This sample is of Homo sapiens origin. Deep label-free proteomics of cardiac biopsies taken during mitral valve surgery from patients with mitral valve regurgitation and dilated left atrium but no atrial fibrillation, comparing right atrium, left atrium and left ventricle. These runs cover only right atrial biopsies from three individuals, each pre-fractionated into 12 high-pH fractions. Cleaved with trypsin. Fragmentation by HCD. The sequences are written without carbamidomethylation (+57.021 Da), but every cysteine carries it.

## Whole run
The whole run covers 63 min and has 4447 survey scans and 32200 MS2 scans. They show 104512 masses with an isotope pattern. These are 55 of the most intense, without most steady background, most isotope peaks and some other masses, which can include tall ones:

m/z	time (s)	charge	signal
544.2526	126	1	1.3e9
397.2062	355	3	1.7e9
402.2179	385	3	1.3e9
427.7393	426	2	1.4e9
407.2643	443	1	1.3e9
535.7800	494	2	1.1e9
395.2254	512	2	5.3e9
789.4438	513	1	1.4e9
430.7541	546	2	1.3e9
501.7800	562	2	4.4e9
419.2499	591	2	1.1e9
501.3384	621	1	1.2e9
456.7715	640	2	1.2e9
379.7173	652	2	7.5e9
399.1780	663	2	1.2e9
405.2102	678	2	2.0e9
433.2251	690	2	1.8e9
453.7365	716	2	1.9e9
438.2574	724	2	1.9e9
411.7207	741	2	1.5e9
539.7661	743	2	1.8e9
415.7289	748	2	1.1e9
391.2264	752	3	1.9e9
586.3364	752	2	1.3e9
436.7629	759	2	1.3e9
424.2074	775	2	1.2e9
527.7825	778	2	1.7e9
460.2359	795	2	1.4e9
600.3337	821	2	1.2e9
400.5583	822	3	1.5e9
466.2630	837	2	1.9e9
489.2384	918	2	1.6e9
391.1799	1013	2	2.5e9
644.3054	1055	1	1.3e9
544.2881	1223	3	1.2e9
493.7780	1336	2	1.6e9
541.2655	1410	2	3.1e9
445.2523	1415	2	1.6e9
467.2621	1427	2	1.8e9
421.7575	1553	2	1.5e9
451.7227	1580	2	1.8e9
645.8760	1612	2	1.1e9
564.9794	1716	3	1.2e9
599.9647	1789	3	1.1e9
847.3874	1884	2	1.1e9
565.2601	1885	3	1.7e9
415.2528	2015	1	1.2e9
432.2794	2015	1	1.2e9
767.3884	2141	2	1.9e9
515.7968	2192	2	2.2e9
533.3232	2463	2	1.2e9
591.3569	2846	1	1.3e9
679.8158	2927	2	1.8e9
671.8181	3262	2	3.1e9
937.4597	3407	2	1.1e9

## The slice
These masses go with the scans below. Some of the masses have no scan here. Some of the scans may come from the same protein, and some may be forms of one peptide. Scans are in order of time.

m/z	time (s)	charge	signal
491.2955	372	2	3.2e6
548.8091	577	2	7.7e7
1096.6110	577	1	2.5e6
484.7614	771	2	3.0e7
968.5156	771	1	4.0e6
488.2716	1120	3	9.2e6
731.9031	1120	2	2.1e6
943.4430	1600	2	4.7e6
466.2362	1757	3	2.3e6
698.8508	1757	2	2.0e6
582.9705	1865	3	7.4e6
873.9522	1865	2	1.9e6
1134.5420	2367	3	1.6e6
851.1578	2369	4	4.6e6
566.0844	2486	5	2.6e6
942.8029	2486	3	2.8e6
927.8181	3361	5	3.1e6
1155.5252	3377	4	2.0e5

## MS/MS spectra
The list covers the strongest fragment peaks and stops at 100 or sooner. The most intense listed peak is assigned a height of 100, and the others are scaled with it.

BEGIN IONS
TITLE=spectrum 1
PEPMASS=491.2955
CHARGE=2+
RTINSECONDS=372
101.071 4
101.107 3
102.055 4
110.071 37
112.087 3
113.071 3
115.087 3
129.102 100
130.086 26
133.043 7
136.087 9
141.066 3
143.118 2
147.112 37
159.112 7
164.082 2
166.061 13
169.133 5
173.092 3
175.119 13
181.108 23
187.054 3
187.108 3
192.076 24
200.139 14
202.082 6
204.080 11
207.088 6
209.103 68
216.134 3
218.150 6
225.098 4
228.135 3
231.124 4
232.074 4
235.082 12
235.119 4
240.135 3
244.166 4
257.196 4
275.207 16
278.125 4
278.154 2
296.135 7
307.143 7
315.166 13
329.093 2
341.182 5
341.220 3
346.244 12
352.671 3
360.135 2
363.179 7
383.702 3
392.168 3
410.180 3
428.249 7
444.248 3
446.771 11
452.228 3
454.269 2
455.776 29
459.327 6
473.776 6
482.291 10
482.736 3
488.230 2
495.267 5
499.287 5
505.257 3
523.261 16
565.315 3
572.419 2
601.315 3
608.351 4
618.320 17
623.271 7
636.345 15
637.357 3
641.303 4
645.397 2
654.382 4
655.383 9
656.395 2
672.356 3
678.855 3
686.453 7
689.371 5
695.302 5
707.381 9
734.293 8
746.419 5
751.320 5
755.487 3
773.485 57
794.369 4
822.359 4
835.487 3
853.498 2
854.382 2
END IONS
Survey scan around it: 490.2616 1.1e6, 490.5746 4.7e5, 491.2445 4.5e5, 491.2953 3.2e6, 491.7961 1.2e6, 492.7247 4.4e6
Peak identities:
m/z 147.112: y1 +K
m/z 275.207: y2 +K
m/z 346.244: y3 +A
m/z 459.327: y4 +L
m/z 686.453: y6 +NL
m/z 773.485: y7 +S
m/z 455.776: y8++ +H
m/z 209.103: b2 +AH
m/z 296.135: b3 +S
m/z 410.180: b4 +N
m/z 523.261: b5 +L
m/z 636.345: b6 +L
m/z 707.381: b7 +A
m/z 129.102: y1-H2O
m/z 130.086: y1-NH3
m/z 257.196: y2-H2O
m/z 446.771: y8-H2O++
m/z 278.125: b3-H2O
m/z 392.168: b4-H2O
m/z 689.371: b7-H2O
m/z 181.108: a2
m/z 495.267: a5
m/z 608.351: a6
m/z 482.291: prec-H2O++
m/z 200.139: AK internal
m/z 202.082: SN internal
m/z 207.088: HS-H2O internal
m/z 225.098: HS internal
m/z 228.135: NL internal
m/z 315.166: SNL internal
m/z 341.220: NLL internal
m/z 428.249: SNLL internal
m/z 101.107: K immonium
m/z 110.071: H immonium
Rank 1: AHSNLLAKK (99%)

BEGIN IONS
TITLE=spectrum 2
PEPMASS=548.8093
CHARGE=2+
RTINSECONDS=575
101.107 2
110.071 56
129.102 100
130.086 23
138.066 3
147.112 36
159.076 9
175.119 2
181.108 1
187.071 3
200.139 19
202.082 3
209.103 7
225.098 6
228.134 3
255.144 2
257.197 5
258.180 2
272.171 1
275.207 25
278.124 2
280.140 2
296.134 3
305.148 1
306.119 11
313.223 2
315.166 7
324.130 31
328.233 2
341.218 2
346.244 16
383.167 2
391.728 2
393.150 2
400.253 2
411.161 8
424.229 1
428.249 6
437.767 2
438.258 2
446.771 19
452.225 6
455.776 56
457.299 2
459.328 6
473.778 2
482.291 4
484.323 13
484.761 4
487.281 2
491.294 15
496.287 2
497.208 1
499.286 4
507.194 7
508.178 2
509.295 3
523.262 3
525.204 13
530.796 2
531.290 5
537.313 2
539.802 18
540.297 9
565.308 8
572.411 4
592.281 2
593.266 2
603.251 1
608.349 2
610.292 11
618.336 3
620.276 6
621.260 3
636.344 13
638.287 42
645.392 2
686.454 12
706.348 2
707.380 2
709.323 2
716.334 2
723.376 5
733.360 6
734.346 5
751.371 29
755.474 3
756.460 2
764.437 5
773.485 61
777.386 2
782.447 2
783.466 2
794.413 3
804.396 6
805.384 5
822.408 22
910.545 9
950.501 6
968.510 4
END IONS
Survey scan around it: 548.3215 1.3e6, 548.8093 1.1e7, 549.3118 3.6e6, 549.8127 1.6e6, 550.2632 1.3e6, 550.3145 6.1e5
Relative to scan 1, this peptide measures about 115.03 Da heavier. The peaks in common include scan 1's y1, y2, y3, y4, y6, y7 and y8++. Moved by the same mass: that scan's b2 to 324.130 (b3 here), b3 to 411.161 (b4 here), b4 to 525.204 (b5 here), b5 to 638.287 (b6 here), b6 to 751.371 (b7 here).
Peak identities:
m/z 147.112: y1 +K
m/z 275.207: y2 +K
m/z 346.244: y3 +A
m/z 459.328: y4 +L
m/z 572.411: y5 +L
m/z 686.454: y6 +N
m/z 773.485: y7 +S
m/z 910.545: y8 +H
m/z 455.776: y8++
m/z 491.294: y9++ +A
m/z 187.071: b2 +DA
m/z 324.130: b3 +H
m/z 411.161: b4 +S
m/z 525.204: b5 +N
m/z 638.287: b6 +L
m/z 751.371: b7 +L
m/z 822.408: b8 +A
m/z 950.501: b9 +K
m/z 129.102: y1-H2O
m/z 130.086: y1-NH3
m/z 257.197: y2-H2O
m/z 258.180: y2-NH3
m/z 328.233: y3-H2O
m/z 755.474: y7-H2O
m/z 756.460: y7-NH3
m/z 446.771: y8-H2O++
m/z 482.291: y9-H2O++
m/z 306.119: b3-H2O
m/z 393.150: b4-H2O
m/z 507.194: b5-H2O
m/z 508.178: b5-NH3
m/z 620.276: b6-H2O
m/z 621.260: b6-NH3
m/z 733.360: b7-H2O
m/z 734.346: b7-NH3
m/z 804.396: b8-H2O
m/z 805.384: b8-NH3
m/z 159.076: a2
m/z 296.134: a3
m/z 383.167: a4
m/z 497.208: a5
m/z 610.292: a6
m/z 723.376: a7
m/z 794.413: a8
m/z 539.802: prec-H2O++
m/z 540.297: prec-NH3++
m/z 181.108: AH-CO internal
m/z 200.139: AK internal
m/z 202.082: SN internal
m/z 209.103: AH internal
m/z 225.098: HS internal
m/z 228.134: NL internal
m/z 313.223: LAK internal
m/z 315.166: SNL internal
m/z 341.218: NLL internal
m/z 428.249: SNLL internal
m/z 452.225: HSNL internal
m/z 101.107: K immonium
m/z 110.071: H immonium
Rank 1: DAHSNLLAKK (99%)

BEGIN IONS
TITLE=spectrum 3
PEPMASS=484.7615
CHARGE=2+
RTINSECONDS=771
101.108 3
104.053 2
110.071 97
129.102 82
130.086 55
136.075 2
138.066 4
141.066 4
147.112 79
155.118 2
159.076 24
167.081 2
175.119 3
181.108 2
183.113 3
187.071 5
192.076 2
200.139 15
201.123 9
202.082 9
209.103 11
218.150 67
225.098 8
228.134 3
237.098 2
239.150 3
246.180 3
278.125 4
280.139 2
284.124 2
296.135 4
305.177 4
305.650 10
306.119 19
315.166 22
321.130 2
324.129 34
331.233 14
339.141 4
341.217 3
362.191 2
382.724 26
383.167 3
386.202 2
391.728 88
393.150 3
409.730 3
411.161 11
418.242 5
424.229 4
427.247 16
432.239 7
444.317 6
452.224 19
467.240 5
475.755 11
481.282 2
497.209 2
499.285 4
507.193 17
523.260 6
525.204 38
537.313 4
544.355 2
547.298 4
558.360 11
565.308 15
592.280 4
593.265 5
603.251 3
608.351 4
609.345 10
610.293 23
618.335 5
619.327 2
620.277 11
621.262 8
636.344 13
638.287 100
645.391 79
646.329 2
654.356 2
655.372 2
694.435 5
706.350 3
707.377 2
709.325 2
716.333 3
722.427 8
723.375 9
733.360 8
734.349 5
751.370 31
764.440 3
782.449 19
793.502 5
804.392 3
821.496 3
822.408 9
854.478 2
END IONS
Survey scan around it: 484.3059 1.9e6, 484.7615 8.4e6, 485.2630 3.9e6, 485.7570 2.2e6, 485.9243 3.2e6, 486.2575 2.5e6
Against scan 2, the neutral mass is about 128.10 Da lighter. Recurring here: scan 2's b2, b3, b4, b5, b6, b7, b8 and y1. Shifted by that mass: scan 2's y3 to 218.150 (y2 here), y4 to 331.233 (y3 here), y5 to 444.317 (y4 here), y6 to 558.360 (y5 here), y7 to 645.391 (y6 here).
Peak identities:
m/z 147.112: y1 +K
m/z 218.150: y2 +A
m/z 331.233: y3 +L
m/z 444.317: y4 +L
m/z 558.360: y5 +N
m/z 645.391: y6 +S
m/z 782.449: y7 +H
m/z 391.728: y7++
m/z 427.247: y8++ +A
m/z 187.071: b2 +DA
m/z 324.129: b3 +H
m/z 411.161: b4 +S
m/z 525.204: b5 +N
m/z 638.287: b6 +L
m/z 751.370: b7 +L
m/z 822.408: b8 +A
m/z 129.102: y1-H2O
m/z 130.086: y1-NH3
m/z 200.139: y2-H2O
m/z 201.123: y2-NH3
m/z 764.440: y7-H2O
m/z 382.724: y7-H2O++
m/z 418.242: y8-H2O++
m/z 306.119: b3-H2O
m/z 393.150: b4-H2O
m/z 507.193: b5-H2O
m/z 620.277: b6-H2O
m/z 621.262: b6-NH3
m/z 733.360: b7-H2O
m/z 734.349: b7-NH3
m/z 804.392: b8-H2O
m/z 159.076: a2
m/z 296.135: a3
m/z 383.167: a4
m/z 497.209: a5
m/z 610.293: a6
m/z 723.375: a7
m/z 475.755: prec-H2O++
m/z 181.108: AH-CO internal
m/z 202.082: SN internal
m/z 209.103: AH internal
m/z 225.098: HS internal
m/z 228.134: NL internal
m/z 315.166: SNL internal
m/z 321.130: HSN-H2O internal
m/z 339.141: HSN internal
m/z 341.217: NLL internal
m/z 452.224: HSNL internal
m/z 101.108: K immonium
m/z 110.071: H immonium
Rank 1: DAHSNLLAK (99%)

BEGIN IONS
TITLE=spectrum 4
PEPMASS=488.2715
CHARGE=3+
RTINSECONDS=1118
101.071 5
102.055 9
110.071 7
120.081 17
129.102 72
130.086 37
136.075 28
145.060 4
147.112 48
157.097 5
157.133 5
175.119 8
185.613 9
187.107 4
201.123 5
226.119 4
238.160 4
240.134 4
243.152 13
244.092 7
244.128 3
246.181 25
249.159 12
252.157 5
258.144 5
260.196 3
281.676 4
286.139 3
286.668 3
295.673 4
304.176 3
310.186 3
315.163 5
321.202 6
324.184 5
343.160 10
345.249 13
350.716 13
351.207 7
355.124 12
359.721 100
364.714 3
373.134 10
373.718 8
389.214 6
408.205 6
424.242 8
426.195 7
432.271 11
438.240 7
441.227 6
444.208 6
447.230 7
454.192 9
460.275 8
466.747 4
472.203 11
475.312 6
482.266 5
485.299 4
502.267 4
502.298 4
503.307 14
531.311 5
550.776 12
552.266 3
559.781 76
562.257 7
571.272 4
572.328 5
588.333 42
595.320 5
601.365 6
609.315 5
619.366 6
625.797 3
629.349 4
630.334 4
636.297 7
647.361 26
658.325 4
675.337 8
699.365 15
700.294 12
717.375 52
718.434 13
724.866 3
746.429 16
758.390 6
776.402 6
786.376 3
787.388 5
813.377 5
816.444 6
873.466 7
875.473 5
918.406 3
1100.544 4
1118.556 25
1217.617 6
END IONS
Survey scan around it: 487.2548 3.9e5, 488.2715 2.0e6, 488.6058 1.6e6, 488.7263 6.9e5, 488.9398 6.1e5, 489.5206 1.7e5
Peak identities:
m/z 147.112: y1 +K
m/z 246.181: y2 +V
m/z 345.249: y3 +V
m/z 460.275: y4 +D
m/z 531.311: y5 +A
m/z 588.333: y6 +G
m/z 717.375: y7 +E
m/z 816.444: y8 +V
m/z 873.466: y9 +G
m/z 304.176: b2 +RF
m/z 432.271: b3 +K
m/z 503.307: b4 +A
m/z 252.157: b4++
m/z 295.673: b5++ +S
m/z 647.361: b6 +G
m/z 324.184: b6++
m/z 746.429: b7 +V
m/z 373.718: b7++
m/z 875.473: b8 +E
m/z 438.240: b8++
m/z 466.747: b9++ +G
m/z 502.267: b10++ +A
m/z 1118.556: b11 +D
m/z 559.781: b11++
m/z 1217.617: b12 +V
m/z 609.315: b12++
m/z 129.102: y1-H2O
m/z 130.086: y1-NH3
m/z 699.365: y7-H2O
m/z 485.299: b4-H2O
m/z 243.152: b4-H2O++
m/z 572.328: b5-H2O
m/z 286.668: b5-H2O++
m/z 629.349: b6-H2O
m/z 630.334: b6-NH3
m/z 364.714: b7-H2O++
m/z 1100.544: b11-H2O
m/z 550.776: b11-H2O++
m/z 475.312: a4
m/z 619.366: a6
m/z 718.434: a7
m/z 482.266: prec-H2O+++
m/z 145.060: SG internal
m/z 157.097: GV internal
m/z 226.119: SGV-H2O internal
m/z 244.092: GAD internal
m/z 244.128: SGV internal
m/z 286.139: GVE internal
m/z 315.163: ASGV internal
m/z 343.160: GVEG internal
m/z 373.134: EGAD internal
m/z 102.055: E immonium
m/z 120.081: F immonium
Rank 1: RFKASGVEGADVVK (99%)

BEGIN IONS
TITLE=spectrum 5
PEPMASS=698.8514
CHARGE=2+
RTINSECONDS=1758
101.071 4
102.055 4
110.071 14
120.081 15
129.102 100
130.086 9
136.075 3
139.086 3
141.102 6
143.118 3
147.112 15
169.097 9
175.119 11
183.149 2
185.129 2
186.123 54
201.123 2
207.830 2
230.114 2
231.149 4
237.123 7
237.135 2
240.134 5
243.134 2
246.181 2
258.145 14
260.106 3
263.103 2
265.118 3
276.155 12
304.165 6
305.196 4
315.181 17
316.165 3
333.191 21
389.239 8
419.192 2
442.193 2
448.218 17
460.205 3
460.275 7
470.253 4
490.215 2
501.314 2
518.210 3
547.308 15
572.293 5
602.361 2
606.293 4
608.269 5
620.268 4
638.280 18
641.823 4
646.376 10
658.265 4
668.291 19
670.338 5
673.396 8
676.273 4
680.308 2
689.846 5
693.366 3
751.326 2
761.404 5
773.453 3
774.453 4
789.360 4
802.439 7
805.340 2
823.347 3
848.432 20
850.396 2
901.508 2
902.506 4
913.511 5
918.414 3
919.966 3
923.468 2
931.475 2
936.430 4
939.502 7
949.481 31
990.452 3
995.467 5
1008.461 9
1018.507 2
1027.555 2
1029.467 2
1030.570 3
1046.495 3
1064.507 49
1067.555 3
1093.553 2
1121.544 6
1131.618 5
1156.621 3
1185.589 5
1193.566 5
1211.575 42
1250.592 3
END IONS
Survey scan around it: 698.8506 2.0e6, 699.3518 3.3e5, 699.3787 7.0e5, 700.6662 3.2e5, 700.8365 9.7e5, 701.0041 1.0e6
Peak identities:
m/z 147.112: y1 +K
m/z 276.155: y2 +E
m/z 389.239: y3 +I
m/z 460.275: y4 +A
m/z 547.308: y5 +S
m/z 646.376: y6 +V
m/z 761.404: y7 +D
m/z 848.432: y8 +S
m/z 949.481: y9 +T
m/z 1064.507: y10 +N(deam)
m/z 1211.575: y11 +F
m/z 606.293: y11++
m/z 670.338: y12++ +K
m/z 186.123: b2 +GK
m/z 333.191: b3 +F
m/z 448.218: b4 +N(deam)
m/z 751.326: b7 +TSD
m/z 850.396: b8 +V
m/z 1008.461: b10 +SA
m/z 1121.544: b11 +I
m/z 1250.592: b12 +E
m/z 129.102: y1-H2O
m/z 130.086: y1-NH3
m/z 258.145: y2-H2O
m/z 931.475: y9-H2O
m/z 1046.495: y10-H2O
m/z 1193.566: y11-H2O
m/z 169.097: b2-NH3
m/z 315.181: b3-H2O
m/z 316.165: b3-NH3
m/z 990.452: b10-H2O
m/z 305.196: a3
m/z 1093.553: a11
m/z 689.846: prec-H2O++
m/z 185.129: AI internal
m/z 243.134: IE internal
m/z 263.103: FN(deam) internal
m/z 102.055: E immonium
m/z 120.081: F immonium
Rank 1: GKFN(deam)TSDVSAIEK (99%)

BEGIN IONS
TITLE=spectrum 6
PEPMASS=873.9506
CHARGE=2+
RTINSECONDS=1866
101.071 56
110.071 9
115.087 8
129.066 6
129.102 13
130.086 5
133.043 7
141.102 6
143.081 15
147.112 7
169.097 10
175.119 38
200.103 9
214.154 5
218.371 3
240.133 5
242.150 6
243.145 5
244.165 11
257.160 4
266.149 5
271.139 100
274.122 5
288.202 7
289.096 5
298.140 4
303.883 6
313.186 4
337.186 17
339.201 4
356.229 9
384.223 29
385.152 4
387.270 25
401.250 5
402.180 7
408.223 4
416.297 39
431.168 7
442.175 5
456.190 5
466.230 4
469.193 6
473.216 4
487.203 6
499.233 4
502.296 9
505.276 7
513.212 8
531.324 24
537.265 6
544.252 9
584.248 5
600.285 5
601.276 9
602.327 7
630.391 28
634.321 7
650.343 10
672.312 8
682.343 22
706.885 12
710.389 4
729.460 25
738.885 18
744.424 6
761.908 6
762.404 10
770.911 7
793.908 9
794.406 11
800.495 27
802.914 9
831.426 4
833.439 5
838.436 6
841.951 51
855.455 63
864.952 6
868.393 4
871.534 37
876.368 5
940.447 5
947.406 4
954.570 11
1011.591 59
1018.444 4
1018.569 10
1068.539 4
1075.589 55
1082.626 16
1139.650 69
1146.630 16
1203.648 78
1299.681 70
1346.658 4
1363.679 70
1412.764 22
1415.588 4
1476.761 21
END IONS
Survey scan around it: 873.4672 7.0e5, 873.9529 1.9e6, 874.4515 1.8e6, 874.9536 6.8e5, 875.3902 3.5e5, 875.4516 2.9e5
Peak identities:
m/z 175.119: y1 +R
m/z 288.202: y2 +I
m/z 416.297: y3 +K
m/z 531.324: y4 +D
m/z 630.391: y5 +V
m/z 729.460: y6 +V
m/z 800.495: y7 +A
m/z 871.534: y8 +A
m/z 1018.569: y9 +M(ox)
m/z 1075.589: y10 +G
m/z 1146.630: y11 +A
m/z 1203.648: y12 +G
m/z 602.327: y12++
m/z 1363.679: y13 +C
m/z 682.343: y13++
m/z 1476.761: y14 +L
m/z 738.885: y14++
m/z 802.914: y15++ +Q
m/z 838.436: y16++ +A
m/z 143.081: b2 +AA
m/z 271.139: b3 +Q
m/z 384.223: b4 +L
m/z 544.252: b5 +C
m/z 601.276: b6 +G
m/z 672.312: b7 +A
m/z 876.368: b9 +GM(ox)
m/z 947.406: b10 +A
m/z 1018.444: b11 +A
m/z 954.570: y9-CH4SO
m/z 1011.591: y10-CH4SO
m/z 1082.626: y11-CH4SO
m/z 1139.650: y12-CH4SO
m/z 1299.681: y13-CH4SO
m/z 1346.658: y13-NH3
m/z 650.343: y13-CH4SO++
m/z 1412.764: y14-CH4SO
m/z 706.885: y14-CH4SO++
m/z 770.911: y15-CH4SO++
m/z 793.908: y15-H2O++
m/z 794.406: y15-NH3++
m/z 584.248: b6-NH3
m/z 115.087: a2
m/z 243.145: a3
m/z 356.229: a4
m/z 841.951: prec-CH4SO++
m/z 864.952: prec-H2O++
m/z 129.066: GA internal
m/z 200.103: AQ internal
m/z 214.154: QL-CO internal
m/z 242.150: QL internal
m/z 274.122: LC internal
m/z 289.096: CGA internal
m/z 313.186: AQL internal
m/z 402.180: QLC internal
m/z 473.216: AQLC internal
m/z 101.071: Q immonium
m/z 133.043: C(cam) immonium
Rank 1: AAQLCGAGM(ox)AAVVDKIR (99%)

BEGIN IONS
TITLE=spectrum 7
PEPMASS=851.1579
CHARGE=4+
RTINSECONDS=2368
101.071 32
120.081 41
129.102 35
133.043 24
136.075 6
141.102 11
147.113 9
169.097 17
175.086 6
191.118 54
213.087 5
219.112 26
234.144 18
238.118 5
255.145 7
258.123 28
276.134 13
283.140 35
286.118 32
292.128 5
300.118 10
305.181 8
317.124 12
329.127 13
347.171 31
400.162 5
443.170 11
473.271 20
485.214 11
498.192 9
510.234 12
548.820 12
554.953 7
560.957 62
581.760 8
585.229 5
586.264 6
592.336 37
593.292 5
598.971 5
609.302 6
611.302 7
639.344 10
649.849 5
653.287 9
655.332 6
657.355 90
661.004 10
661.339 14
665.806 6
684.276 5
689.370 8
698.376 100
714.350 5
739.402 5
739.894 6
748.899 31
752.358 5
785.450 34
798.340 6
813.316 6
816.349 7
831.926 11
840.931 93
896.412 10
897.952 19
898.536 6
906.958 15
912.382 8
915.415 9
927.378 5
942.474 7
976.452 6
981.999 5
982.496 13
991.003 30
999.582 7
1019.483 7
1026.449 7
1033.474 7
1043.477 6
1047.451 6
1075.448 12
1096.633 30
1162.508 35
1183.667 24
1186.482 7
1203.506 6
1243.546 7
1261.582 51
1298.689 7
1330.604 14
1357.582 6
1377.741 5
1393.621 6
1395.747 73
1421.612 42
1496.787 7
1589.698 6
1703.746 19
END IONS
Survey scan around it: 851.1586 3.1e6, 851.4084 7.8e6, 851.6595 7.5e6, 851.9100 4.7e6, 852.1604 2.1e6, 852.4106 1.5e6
Peak identities:
m/z 147.113: y1 +K
m/z 234.144: y2 +S
m/z 305.181: y3 +A
m/z 473.271: y5 +PA
m/z 657.355: y7 +PS
m/z 785.450: y8 +K
m/z 898.536: y9 +I
m/z 999.582: y10 +T
m/z 1096.633: y11 +P
m/z 548.820: y11++
m/z 1183.667: y12 +S
m/z 592.336: y12++
m/z 1298.689: y13 +D
m/z 649.849: y13++
m/z 1395.747: y14 +P
m/z 698.376: y14++
m/z 1496.787: y15 +T
m/z 748.899: y15++
m/z 906.958: y17++ +NW(ox)
m/z 942.474: y18++ +A
m/z 991.003: y19++ +P
m/z 661.004: y19+++
m/z 714.350: y20+++ +C
m/z 219.112: b2 +AF
m/z 347.171: b3 +Q
m/z 510.234: b4 +Y
m/z 609.302: b5 +V
m/z 976.452: b8 +ETH
m/z 1033.474: b9 +G
m/z 1162.508: b10 +E
m/z 581.760: b10++
m/z 1261.582: b11 +V
m/z 1421.612: b12 +C
m/z 1589.698: b14 +PA
m/z 1703.746: b15 +N
m/z 129.102: y1-H2O
m/z 639.344: y7-H2O
m/z 1377.741: y14-H2O
m/z 689.370: y14-H2O++
m/z 739.894: y15-H2O++
m/z 840.931: y16-H2O++
m/z 897.952: y17-H2O++
m/z 981.999: y19-H2O++
m/z 982.496: y19-NH3++
m/z 1243.546: b22-H2O++
m/z 191.118: a2
m/z 1393.621: a12
m/z 141.102: PA-CO internal
m/z 169.097: PA internal
m/z 213.087: PD internal
m/z 276.134: FQ internal
m/z 283.140: PAN internal
m/z 292.128: QY internal
m/z 300.118: PDS internal
m/z 317.124: NW(ox) internal
m/z 329.127: CPA internal
m/z 443.170: CPAN internal
m/z 485.214: PANW(ox) internal
m/z 586.264: PANW(ox)T internal
m/z 611.302: PDSPTI internal
m/z 101.071: Q immonium
m/z 120.081: F immonium
m/z 133.043: C(cam) immonium
m/z 136.075: Y immonium
m/z 661.339: y19+++ isotope
Rank 1: AFQYVETHGEVCPANW(ox)TPDSPTIKPSPAASK (90%)

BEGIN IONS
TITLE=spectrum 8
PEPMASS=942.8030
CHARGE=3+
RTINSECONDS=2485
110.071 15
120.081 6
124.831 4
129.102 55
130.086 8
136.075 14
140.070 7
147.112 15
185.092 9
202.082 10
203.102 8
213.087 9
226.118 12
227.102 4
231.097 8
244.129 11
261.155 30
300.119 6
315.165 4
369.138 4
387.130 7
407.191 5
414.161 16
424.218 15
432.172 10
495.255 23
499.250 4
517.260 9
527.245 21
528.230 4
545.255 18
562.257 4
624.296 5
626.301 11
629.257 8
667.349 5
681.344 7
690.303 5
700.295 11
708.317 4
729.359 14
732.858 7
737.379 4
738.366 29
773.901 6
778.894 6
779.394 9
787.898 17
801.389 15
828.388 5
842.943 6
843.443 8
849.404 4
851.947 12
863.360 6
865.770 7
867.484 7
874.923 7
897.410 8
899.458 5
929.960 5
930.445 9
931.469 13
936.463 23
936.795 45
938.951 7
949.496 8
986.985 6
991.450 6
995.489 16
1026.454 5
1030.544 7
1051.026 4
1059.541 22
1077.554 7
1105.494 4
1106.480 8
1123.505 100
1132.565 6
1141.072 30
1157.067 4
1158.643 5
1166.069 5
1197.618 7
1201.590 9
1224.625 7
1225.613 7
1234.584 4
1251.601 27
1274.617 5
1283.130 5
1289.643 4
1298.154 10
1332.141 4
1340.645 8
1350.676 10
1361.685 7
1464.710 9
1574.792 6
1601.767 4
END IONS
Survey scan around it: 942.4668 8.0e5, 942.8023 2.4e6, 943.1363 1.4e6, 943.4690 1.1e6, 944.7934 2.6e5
Peak identities:
m/z 147.112: y1 +K
m/z 261.155: y2 +N
m/z 424.218: y3 +Y
m/z 495.255: y4 +A
m/z 624.296: y5 +E
m/z 737.379: y6 +L
m/z 897.410: y7 +C
m/z 1026.454: y8 +E
m/z 1123.505: y9 +P
m/z 562.257: y9++
m/z 1251.601: y10 +K
m/z 626.301: y10++
m/z 1350.676: y11 +V
m/z 1464.710: y12 +N
m/z 732.858: y12++
m/z 1601.767: y13 +H
m/z 801.389: y13++
m/z 874.923: y14++ +F
m/z 938.951: y15++ +Q
m/z 995.489: y16++ +L
m/z 1059.541: y17++ +K
m/z 1141.072: y18++ +Y
m/z 1197.618: y19++ +L
m/z 1298.154: y21++ +SN
m/z 865.770: y21+++
m/z 899.458: y22+++ +T
m/z 231.097: b2 +ET
m/z 432.172: b4 +SN
m/z 545.255: b5 +L
m/z 708.317: b6 +Y
m/z 949.496: b8 +KL
m/z 1077.554: b9 +Q
m/z 1224.625: b10 +F
m/z 1361.685: b11 +H
m/z 681.344: b11++
m/z 738.366: b12++ +N
m/z 1574.792: b13 +V
m/z 787.898: b13++
m/z 851.947: b14++ +K
m/z 1166.069: b19++
m/z 1201.590: b20++ +A
m/z 1283.130: b21++ +Y
m/z 129.102: y1-H2O
m/z 130.086: y1-NH3
m/z 244.129: y2-NH3
m/z 407.191: y3-NH3
m/z 1105.494: y9-H2O
m/z 1106.480: y9-NH3
m/z 1234.584: y10-NH3
m/z 930.445: y15-NH3++
m/z 986.985: y16-NH3++
m/z 1051.026: y17-NH3++
m/z 1132.565: y18-NH3++
m/z 1289.643: y21-NH3++
m/z 213.087: b2-H2O
m/z 300.119: b3-H2O
m/z 414.161: b4-H2O
m/z 527.245: b5-H2O
m/z 528.230: b5-NH3
m/z 690.303: b6-H2O
m/z 729.359: b12-H2O++
m/z 778.894: b13-H2O++
m/z 842.943: b14-H2O++
m/z 1157.067: b19-H2O++
m/z 1274.617: b21-NH3++
m/z 203.102: a2
m/z 517.260: a5
m/z 936.463: prec-H2O+++
m/z 936.795: prec-NH3+++
m/z 202.082: SN internal
m/z 227.102: PE internal
m/z 315.165: SNL internal
m/z 387.130: PEC internal
m/z 629.257: PECLE internal
m/z 700.295: PECLEA internal
m/z 110.071: H immonium
m/z 120.081: F immonium
m/z 136.075: Y immonium
m/z 779.394: b13-H2O++ isotope
m/z 843.443: b14-H2O++ isotope
Rank 1: ETSNLYKLQFHNVKPECLEAYNK picked at isotope +1 (99%)

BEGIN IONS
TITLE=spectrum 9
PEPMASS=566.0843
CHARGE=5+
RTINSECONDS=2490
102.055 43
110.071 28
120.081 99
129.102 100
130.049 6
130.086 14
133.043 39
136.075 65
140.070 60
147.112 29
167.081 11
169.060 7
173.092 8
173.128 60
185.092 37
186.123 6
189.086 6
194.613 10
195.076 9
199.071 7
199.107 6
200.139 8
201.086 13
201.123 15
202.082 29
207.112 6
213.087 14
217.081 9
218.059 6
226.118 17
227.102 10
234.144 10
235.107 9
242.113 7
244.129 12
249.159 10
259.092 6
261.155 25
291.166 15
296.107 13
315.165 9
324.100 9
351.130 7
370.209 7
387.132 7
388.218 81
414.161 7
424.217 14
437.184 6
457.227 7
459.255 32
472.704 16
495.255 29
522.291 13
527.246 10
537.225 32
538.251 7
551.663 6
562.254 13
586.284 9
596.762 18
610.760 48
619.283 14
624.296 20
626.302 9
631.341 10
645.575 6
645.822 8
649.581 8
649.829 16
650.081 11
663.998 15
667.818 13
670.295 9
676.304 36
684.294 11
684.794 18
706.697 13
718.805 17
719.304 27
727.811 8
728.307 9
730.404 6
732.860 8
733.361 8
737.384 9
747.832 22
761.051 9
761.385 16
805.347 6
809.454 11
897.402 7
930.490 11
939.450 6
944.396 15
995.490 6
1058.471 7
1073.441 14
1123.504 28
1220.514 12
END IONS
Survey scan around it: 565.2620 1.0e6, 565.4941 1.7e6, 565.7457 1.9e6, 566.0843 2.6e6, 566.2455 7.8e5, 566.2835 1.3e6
Peak identities:
m/z 147.112: y1 +K
m/z 261.155: y2 +N
m/z 424.217: y3 +Y
m/z 495.255: y4 +A
m/z 624.296: y5 +E
m/z 737.384: y6 +L
m/z 897.402: y7 +C
m/z 1123.504: y9 +PE
m/z 562.254: y9++
m/z 626.302: y10++ +K
m/z 732.860: y12++ +NV
m/z 995.490: y16++
m/z 663.998: y16+++
m/z 706.697: y17+++ +K
m/z 761.051: y18+++ +Y
m/z 129.102: y1-H2O
m/z 130.086: y1-NH3
m/z 244.129: y2-NH3
m/z 213.087: b2-H2O
m/z 414.161: b4-H2O
m/z 527.246: b5-H2O
m/z 102.055: a1
m/z 315.165: SNL internal
m/z 387.132: PEC internal
m/z 110.071: H immonium
m/z 120.081: F immonium
m/z 133.043: C(cam) immonium
m/z 136.075: Y immonium
m/z 733.361: y12++ isotope
m/z 761.385: y18+++ isotope
Rank 1: ETSNLYKLQFHNVKPECLEAYNK picked at isotope +1 (99%)

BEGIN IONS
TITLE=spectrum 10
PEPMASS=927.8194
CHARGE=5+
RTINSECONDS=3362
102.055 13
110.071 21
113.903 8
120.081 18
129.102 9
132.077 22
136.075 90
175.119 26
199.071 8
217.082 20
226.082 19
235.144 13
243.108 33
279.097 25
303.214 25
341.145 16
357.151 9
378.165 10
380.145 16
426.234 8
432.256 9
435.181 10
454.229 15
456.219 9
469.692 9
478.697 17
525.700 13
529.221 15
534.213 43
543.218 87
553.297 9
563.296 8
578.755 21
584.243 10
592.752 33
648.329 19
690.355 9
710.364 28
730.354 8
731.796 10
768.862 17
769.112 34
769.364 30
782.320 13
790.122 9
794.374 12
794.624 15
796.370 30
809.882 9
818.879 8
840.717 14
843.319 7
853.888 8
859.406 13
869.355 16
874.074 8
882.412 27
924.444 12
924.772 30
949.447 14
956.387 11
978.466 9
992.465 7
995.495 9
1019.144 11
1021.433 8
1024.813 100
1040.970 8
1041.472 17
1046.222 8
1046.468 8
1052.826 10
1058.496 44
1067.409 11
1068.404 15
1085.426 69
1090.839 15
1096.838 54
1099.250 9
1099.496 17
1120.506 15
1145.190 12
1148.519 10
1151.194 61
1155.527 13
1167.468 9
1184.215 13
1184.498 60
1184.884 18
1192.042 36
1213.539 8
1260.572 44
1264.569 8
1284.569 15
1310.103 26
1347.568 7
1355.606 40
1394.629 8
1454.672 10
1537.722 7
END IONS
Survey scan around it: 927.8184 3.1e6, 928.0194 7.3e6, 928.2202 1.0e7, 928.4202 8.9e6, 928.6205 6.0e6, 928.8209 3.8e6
Peak identities:
m/z 175.119: y1 +R
m/z 303.214: y2 +K
m/z 432.256: y3 +E
m/z 563.296: y4 +M
m/z 710.364: y5 +F
m/z 882.412: y7 +GD
m/z 995.495: y8 +L
m/z 1155.527: y9 +C
m/z 1284.569: y10 +E
m/z 1355.606: y11 +A
m/z 1454.672: y12 +V
m/z 796.370: y13++ +H
m/z 853.888: y14++ +D
m/z 1192.042: y21++
m/z 1260.572: y22++ +H
m/z 840.717: y22+++
m/z 1310.103: y23++ +V
m/z 949.447: y25+++ +NI
m/z 992.465: y26+++ +E
m/z 1024.813: y27+++ +P
m/z 1058.496: y28+++ +T
m/z 1096.838: y29+++ +D
m/z 1151.194: y30+++ +Y
m/z 1184.215: y31+++ +V
m/z 243.108: b2 +NQ
m/z 357.151: b3 +N
m/z 456.219: b4 +V
m/z 869.355: b7 +HM(ox)E
m/z 435.181: b7++
m/z 956.387: b8 +S
m/z 478.697: b8++
m/z 1085.426: b9 +E
m/z 543.218: b9++
m/z 1184.498: b10 +V
m/z 592.752: b10++
m/z 1347.568: b11 +Y
m/z 731.796: b12++ +D
m/z 782.320: b13++ +T
m/z 978.466: y8-NH3
m/z 226.082: b2-NH3
m/z 469.692: b8-H2O++
m/z 1021.433: b9-CH4SO
m/z 1068.404: b9-NH3
m/z 534.213: b9-H2O++
m/z 1120.506: b10-CH4SO
m/z 1167.468: b10-NH3
m/z 584.243: b10-NH3++
m/z 199.071: ES-H2O internal
m/z 217.082: ES internal
m/z 279.097: YD internal
m/z 341.145: PEN internal
m/z 378.165: VYD internal
m/z 380.145: YDT internal
m/z 454.229: PENI internal
m/z 553.297: PENIV internal
m/z 690.355: PENIVH internal
m/z 102.055: E immonium
m/z 110.071: H immonium
m/z 120.081: F immonium
m/z 136.075: Y immonium
Rank 1: NQNVHM(ox)ESEVYDTPENIVHGSGSQLFDHVAECLGDFMEKR (99%)

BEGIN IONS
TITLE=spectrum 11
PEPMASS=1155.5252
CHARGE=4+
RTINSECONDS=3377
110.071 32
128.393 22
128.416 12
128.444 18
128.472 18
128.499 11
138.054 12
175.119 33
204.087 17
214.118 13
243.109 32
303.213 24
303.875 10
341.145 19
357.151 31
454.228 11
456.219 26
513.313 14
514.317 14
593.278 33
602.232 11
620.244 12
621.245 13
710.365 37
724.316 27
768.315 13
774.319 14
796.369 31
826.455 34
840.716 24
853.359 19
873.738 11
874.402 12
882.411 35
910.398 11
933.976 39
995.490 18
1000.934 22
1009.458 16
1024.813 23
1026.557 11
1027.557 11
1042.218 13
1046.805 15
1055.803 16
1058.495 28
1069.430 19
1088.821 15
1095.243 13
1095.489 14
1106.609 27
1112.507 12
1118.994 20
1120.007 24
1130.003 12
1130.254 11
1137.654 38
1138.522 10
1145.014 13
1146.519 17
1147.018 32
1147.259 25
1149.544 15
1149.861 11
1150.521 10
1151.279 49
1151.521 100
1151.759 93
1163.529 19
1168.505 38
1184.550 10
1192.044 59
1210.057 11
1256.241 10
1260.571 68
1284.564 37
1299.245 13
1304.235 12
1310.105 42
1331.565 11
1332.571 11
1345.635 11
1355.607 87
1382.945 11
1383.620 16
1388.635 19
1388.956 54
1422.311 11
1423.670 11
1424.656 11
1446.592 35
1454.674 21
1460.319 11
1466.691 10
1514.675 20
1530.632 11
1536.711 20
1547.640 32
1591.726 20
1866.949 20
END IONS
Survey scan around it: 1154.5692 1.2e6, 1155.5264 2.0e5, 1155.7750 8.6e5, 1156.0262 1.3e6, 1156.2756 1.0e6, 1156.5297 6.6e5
Relative to scan 10, the neutral mass is about 15.99 Da lighter. The peaks in common include scan 10's y12, y13++, y21++, y22++, y22+++, y23++, y27+++ and y28+++. Shifted by that mass, divided by the ion's charge: that scan's b7 to 853.359, b9 to 1069.430, b10 to 1168.505, b11 to 1331.565, b13++ to 774.319.
Peak identities:
m/z 175.119: y1 +R
m/z 303.213: y2 +K
m/z 710.365: y5 +FME
m/z 882.411: y7 +GD
m/z 995.490: y8 +L
m/z 1284.564: y10 +EC
m/z 1355.607: y11 +A
m/z 1454.674: y12 +V
m/z 1591.726: y13 +H
m/z 796.369: y13++
m/z 1120.007: y19++
m/z 1163.529: y20++ +S
m/z 1192.044: y21++ +G
m/z 1260.571: y22++ +H
m/z 840.716: y22+++
m/z 1310.105: y23++ +V
m/z 873.738: y23+++
m/z 1423.670: y25++ +NI
m/z 1536.711: y27++ +PE
m/z 1024.813: y27+++
m/z 1058.495: y28+++ +T
m/z 1256.241: y33+++
m/z 1299.245: y34+++ +E
m/z 243.109: b2 +NQ
m/z 357.151: b3 +N
m/z 456.219: b4 +V
m/z 593.278: b5 +H
m/z 724.316: b6 +M
m/z 853.359: b7 +E
m/z 1069.430: b9 +SE
m/z 1168.505: b10 +V
m/z 1331.565: b11 +Y
m/z 1446.592: b12 +D
m/z 1547.640: b13 +T
m/z 774.319: b13++
m/z 1000.934: b17++
m/z 1118.994: b19++ +VH
m/z 1383.620: b25++
m/z 1514.675: b27++ +FD
m/z 1055.803: b28+++ +H
m/z 1088.821: b29+++ +V
m/z 1112.507: b30+++ +A
m/z 214.118: NV internal
m/z 341.145: PEN internal
m/z 454.228: PENI internal
m/z 110.071: H immonium
m/z 1332.571: b11 isotope
Rank 1: NQNVHMESEVYDTPENIVHGSGSQLFDHVAECLGDFMEKR (99%)

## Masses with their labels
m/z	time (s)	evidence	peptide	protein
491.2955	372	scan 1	AHSNLLAKK	NIPSNAP2
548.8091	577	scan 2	DAHSNLLAKK	NIPSNAP2
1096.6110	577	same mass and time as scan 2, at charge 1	DAHSNLLAKK	NIPSNAP2
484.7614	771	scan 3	DAHSNLLAK	NIPSNAP2
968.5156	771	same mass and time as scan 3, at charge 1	DAHSNLLAK	NIPSNAP2
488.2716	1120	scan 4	RFKASGVEGADVVK	HK1
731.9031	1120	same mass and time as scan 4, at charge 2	RFKASGVEGADVVK	HK1
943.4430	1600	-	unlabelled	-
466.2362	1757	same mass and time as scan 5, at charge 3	GKFN(deam)TSDVSAIEK	HK1
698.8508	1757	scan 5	GKFN(deam)TSDVSAIEK	HK1
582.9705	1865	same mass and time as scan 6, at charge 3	AAQLCGAGM(ox)AAVVDKIR	HK1
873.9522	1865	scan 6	AAQLCGAGM(ox)AAVVDKIR	HK1
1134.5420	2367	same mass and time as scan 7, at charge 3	AFQYVETHGEVCPANW(ox)TPDSPTIKPSPAASK	PRDX3
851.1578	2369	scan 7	AFQYVETHGEVCPANW(ox)TPDSPTIKPSPAASK	PRDX3
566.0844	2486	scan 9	ETSNLYKLQFHNVKPECLEAYNK picked at isotope +1	NIPSNAP2
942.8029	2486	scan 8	ETSNLYKLQFHNVKPECLEAYNK picked at isotope +1	NIPSNAP2
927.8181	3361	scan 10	NQNVHM(ox)ESEVYDTPENIVHGSGSQLFDHVAECLGDFMEKR	HK1
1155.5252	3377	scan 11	NQNVHMESEVYDTPENIVHGSGSQLFDHVAECLGDFMEKR	HK1

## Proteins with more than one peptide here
- Scans 1, 2, 3, 8 and 9: 4 peptides of Protein NipSnap homolog 2 (NIPSNAP2, O75323). These scans cover residues 59-91 of its 286 residues.
- Scans 4, 5, 6, 10 and 11: 4 peptides of Hexokinase-1 (HK1, P19367). These scans cover residues 102-141, 174-187, 332-344 and 830-846 of its 917 residues.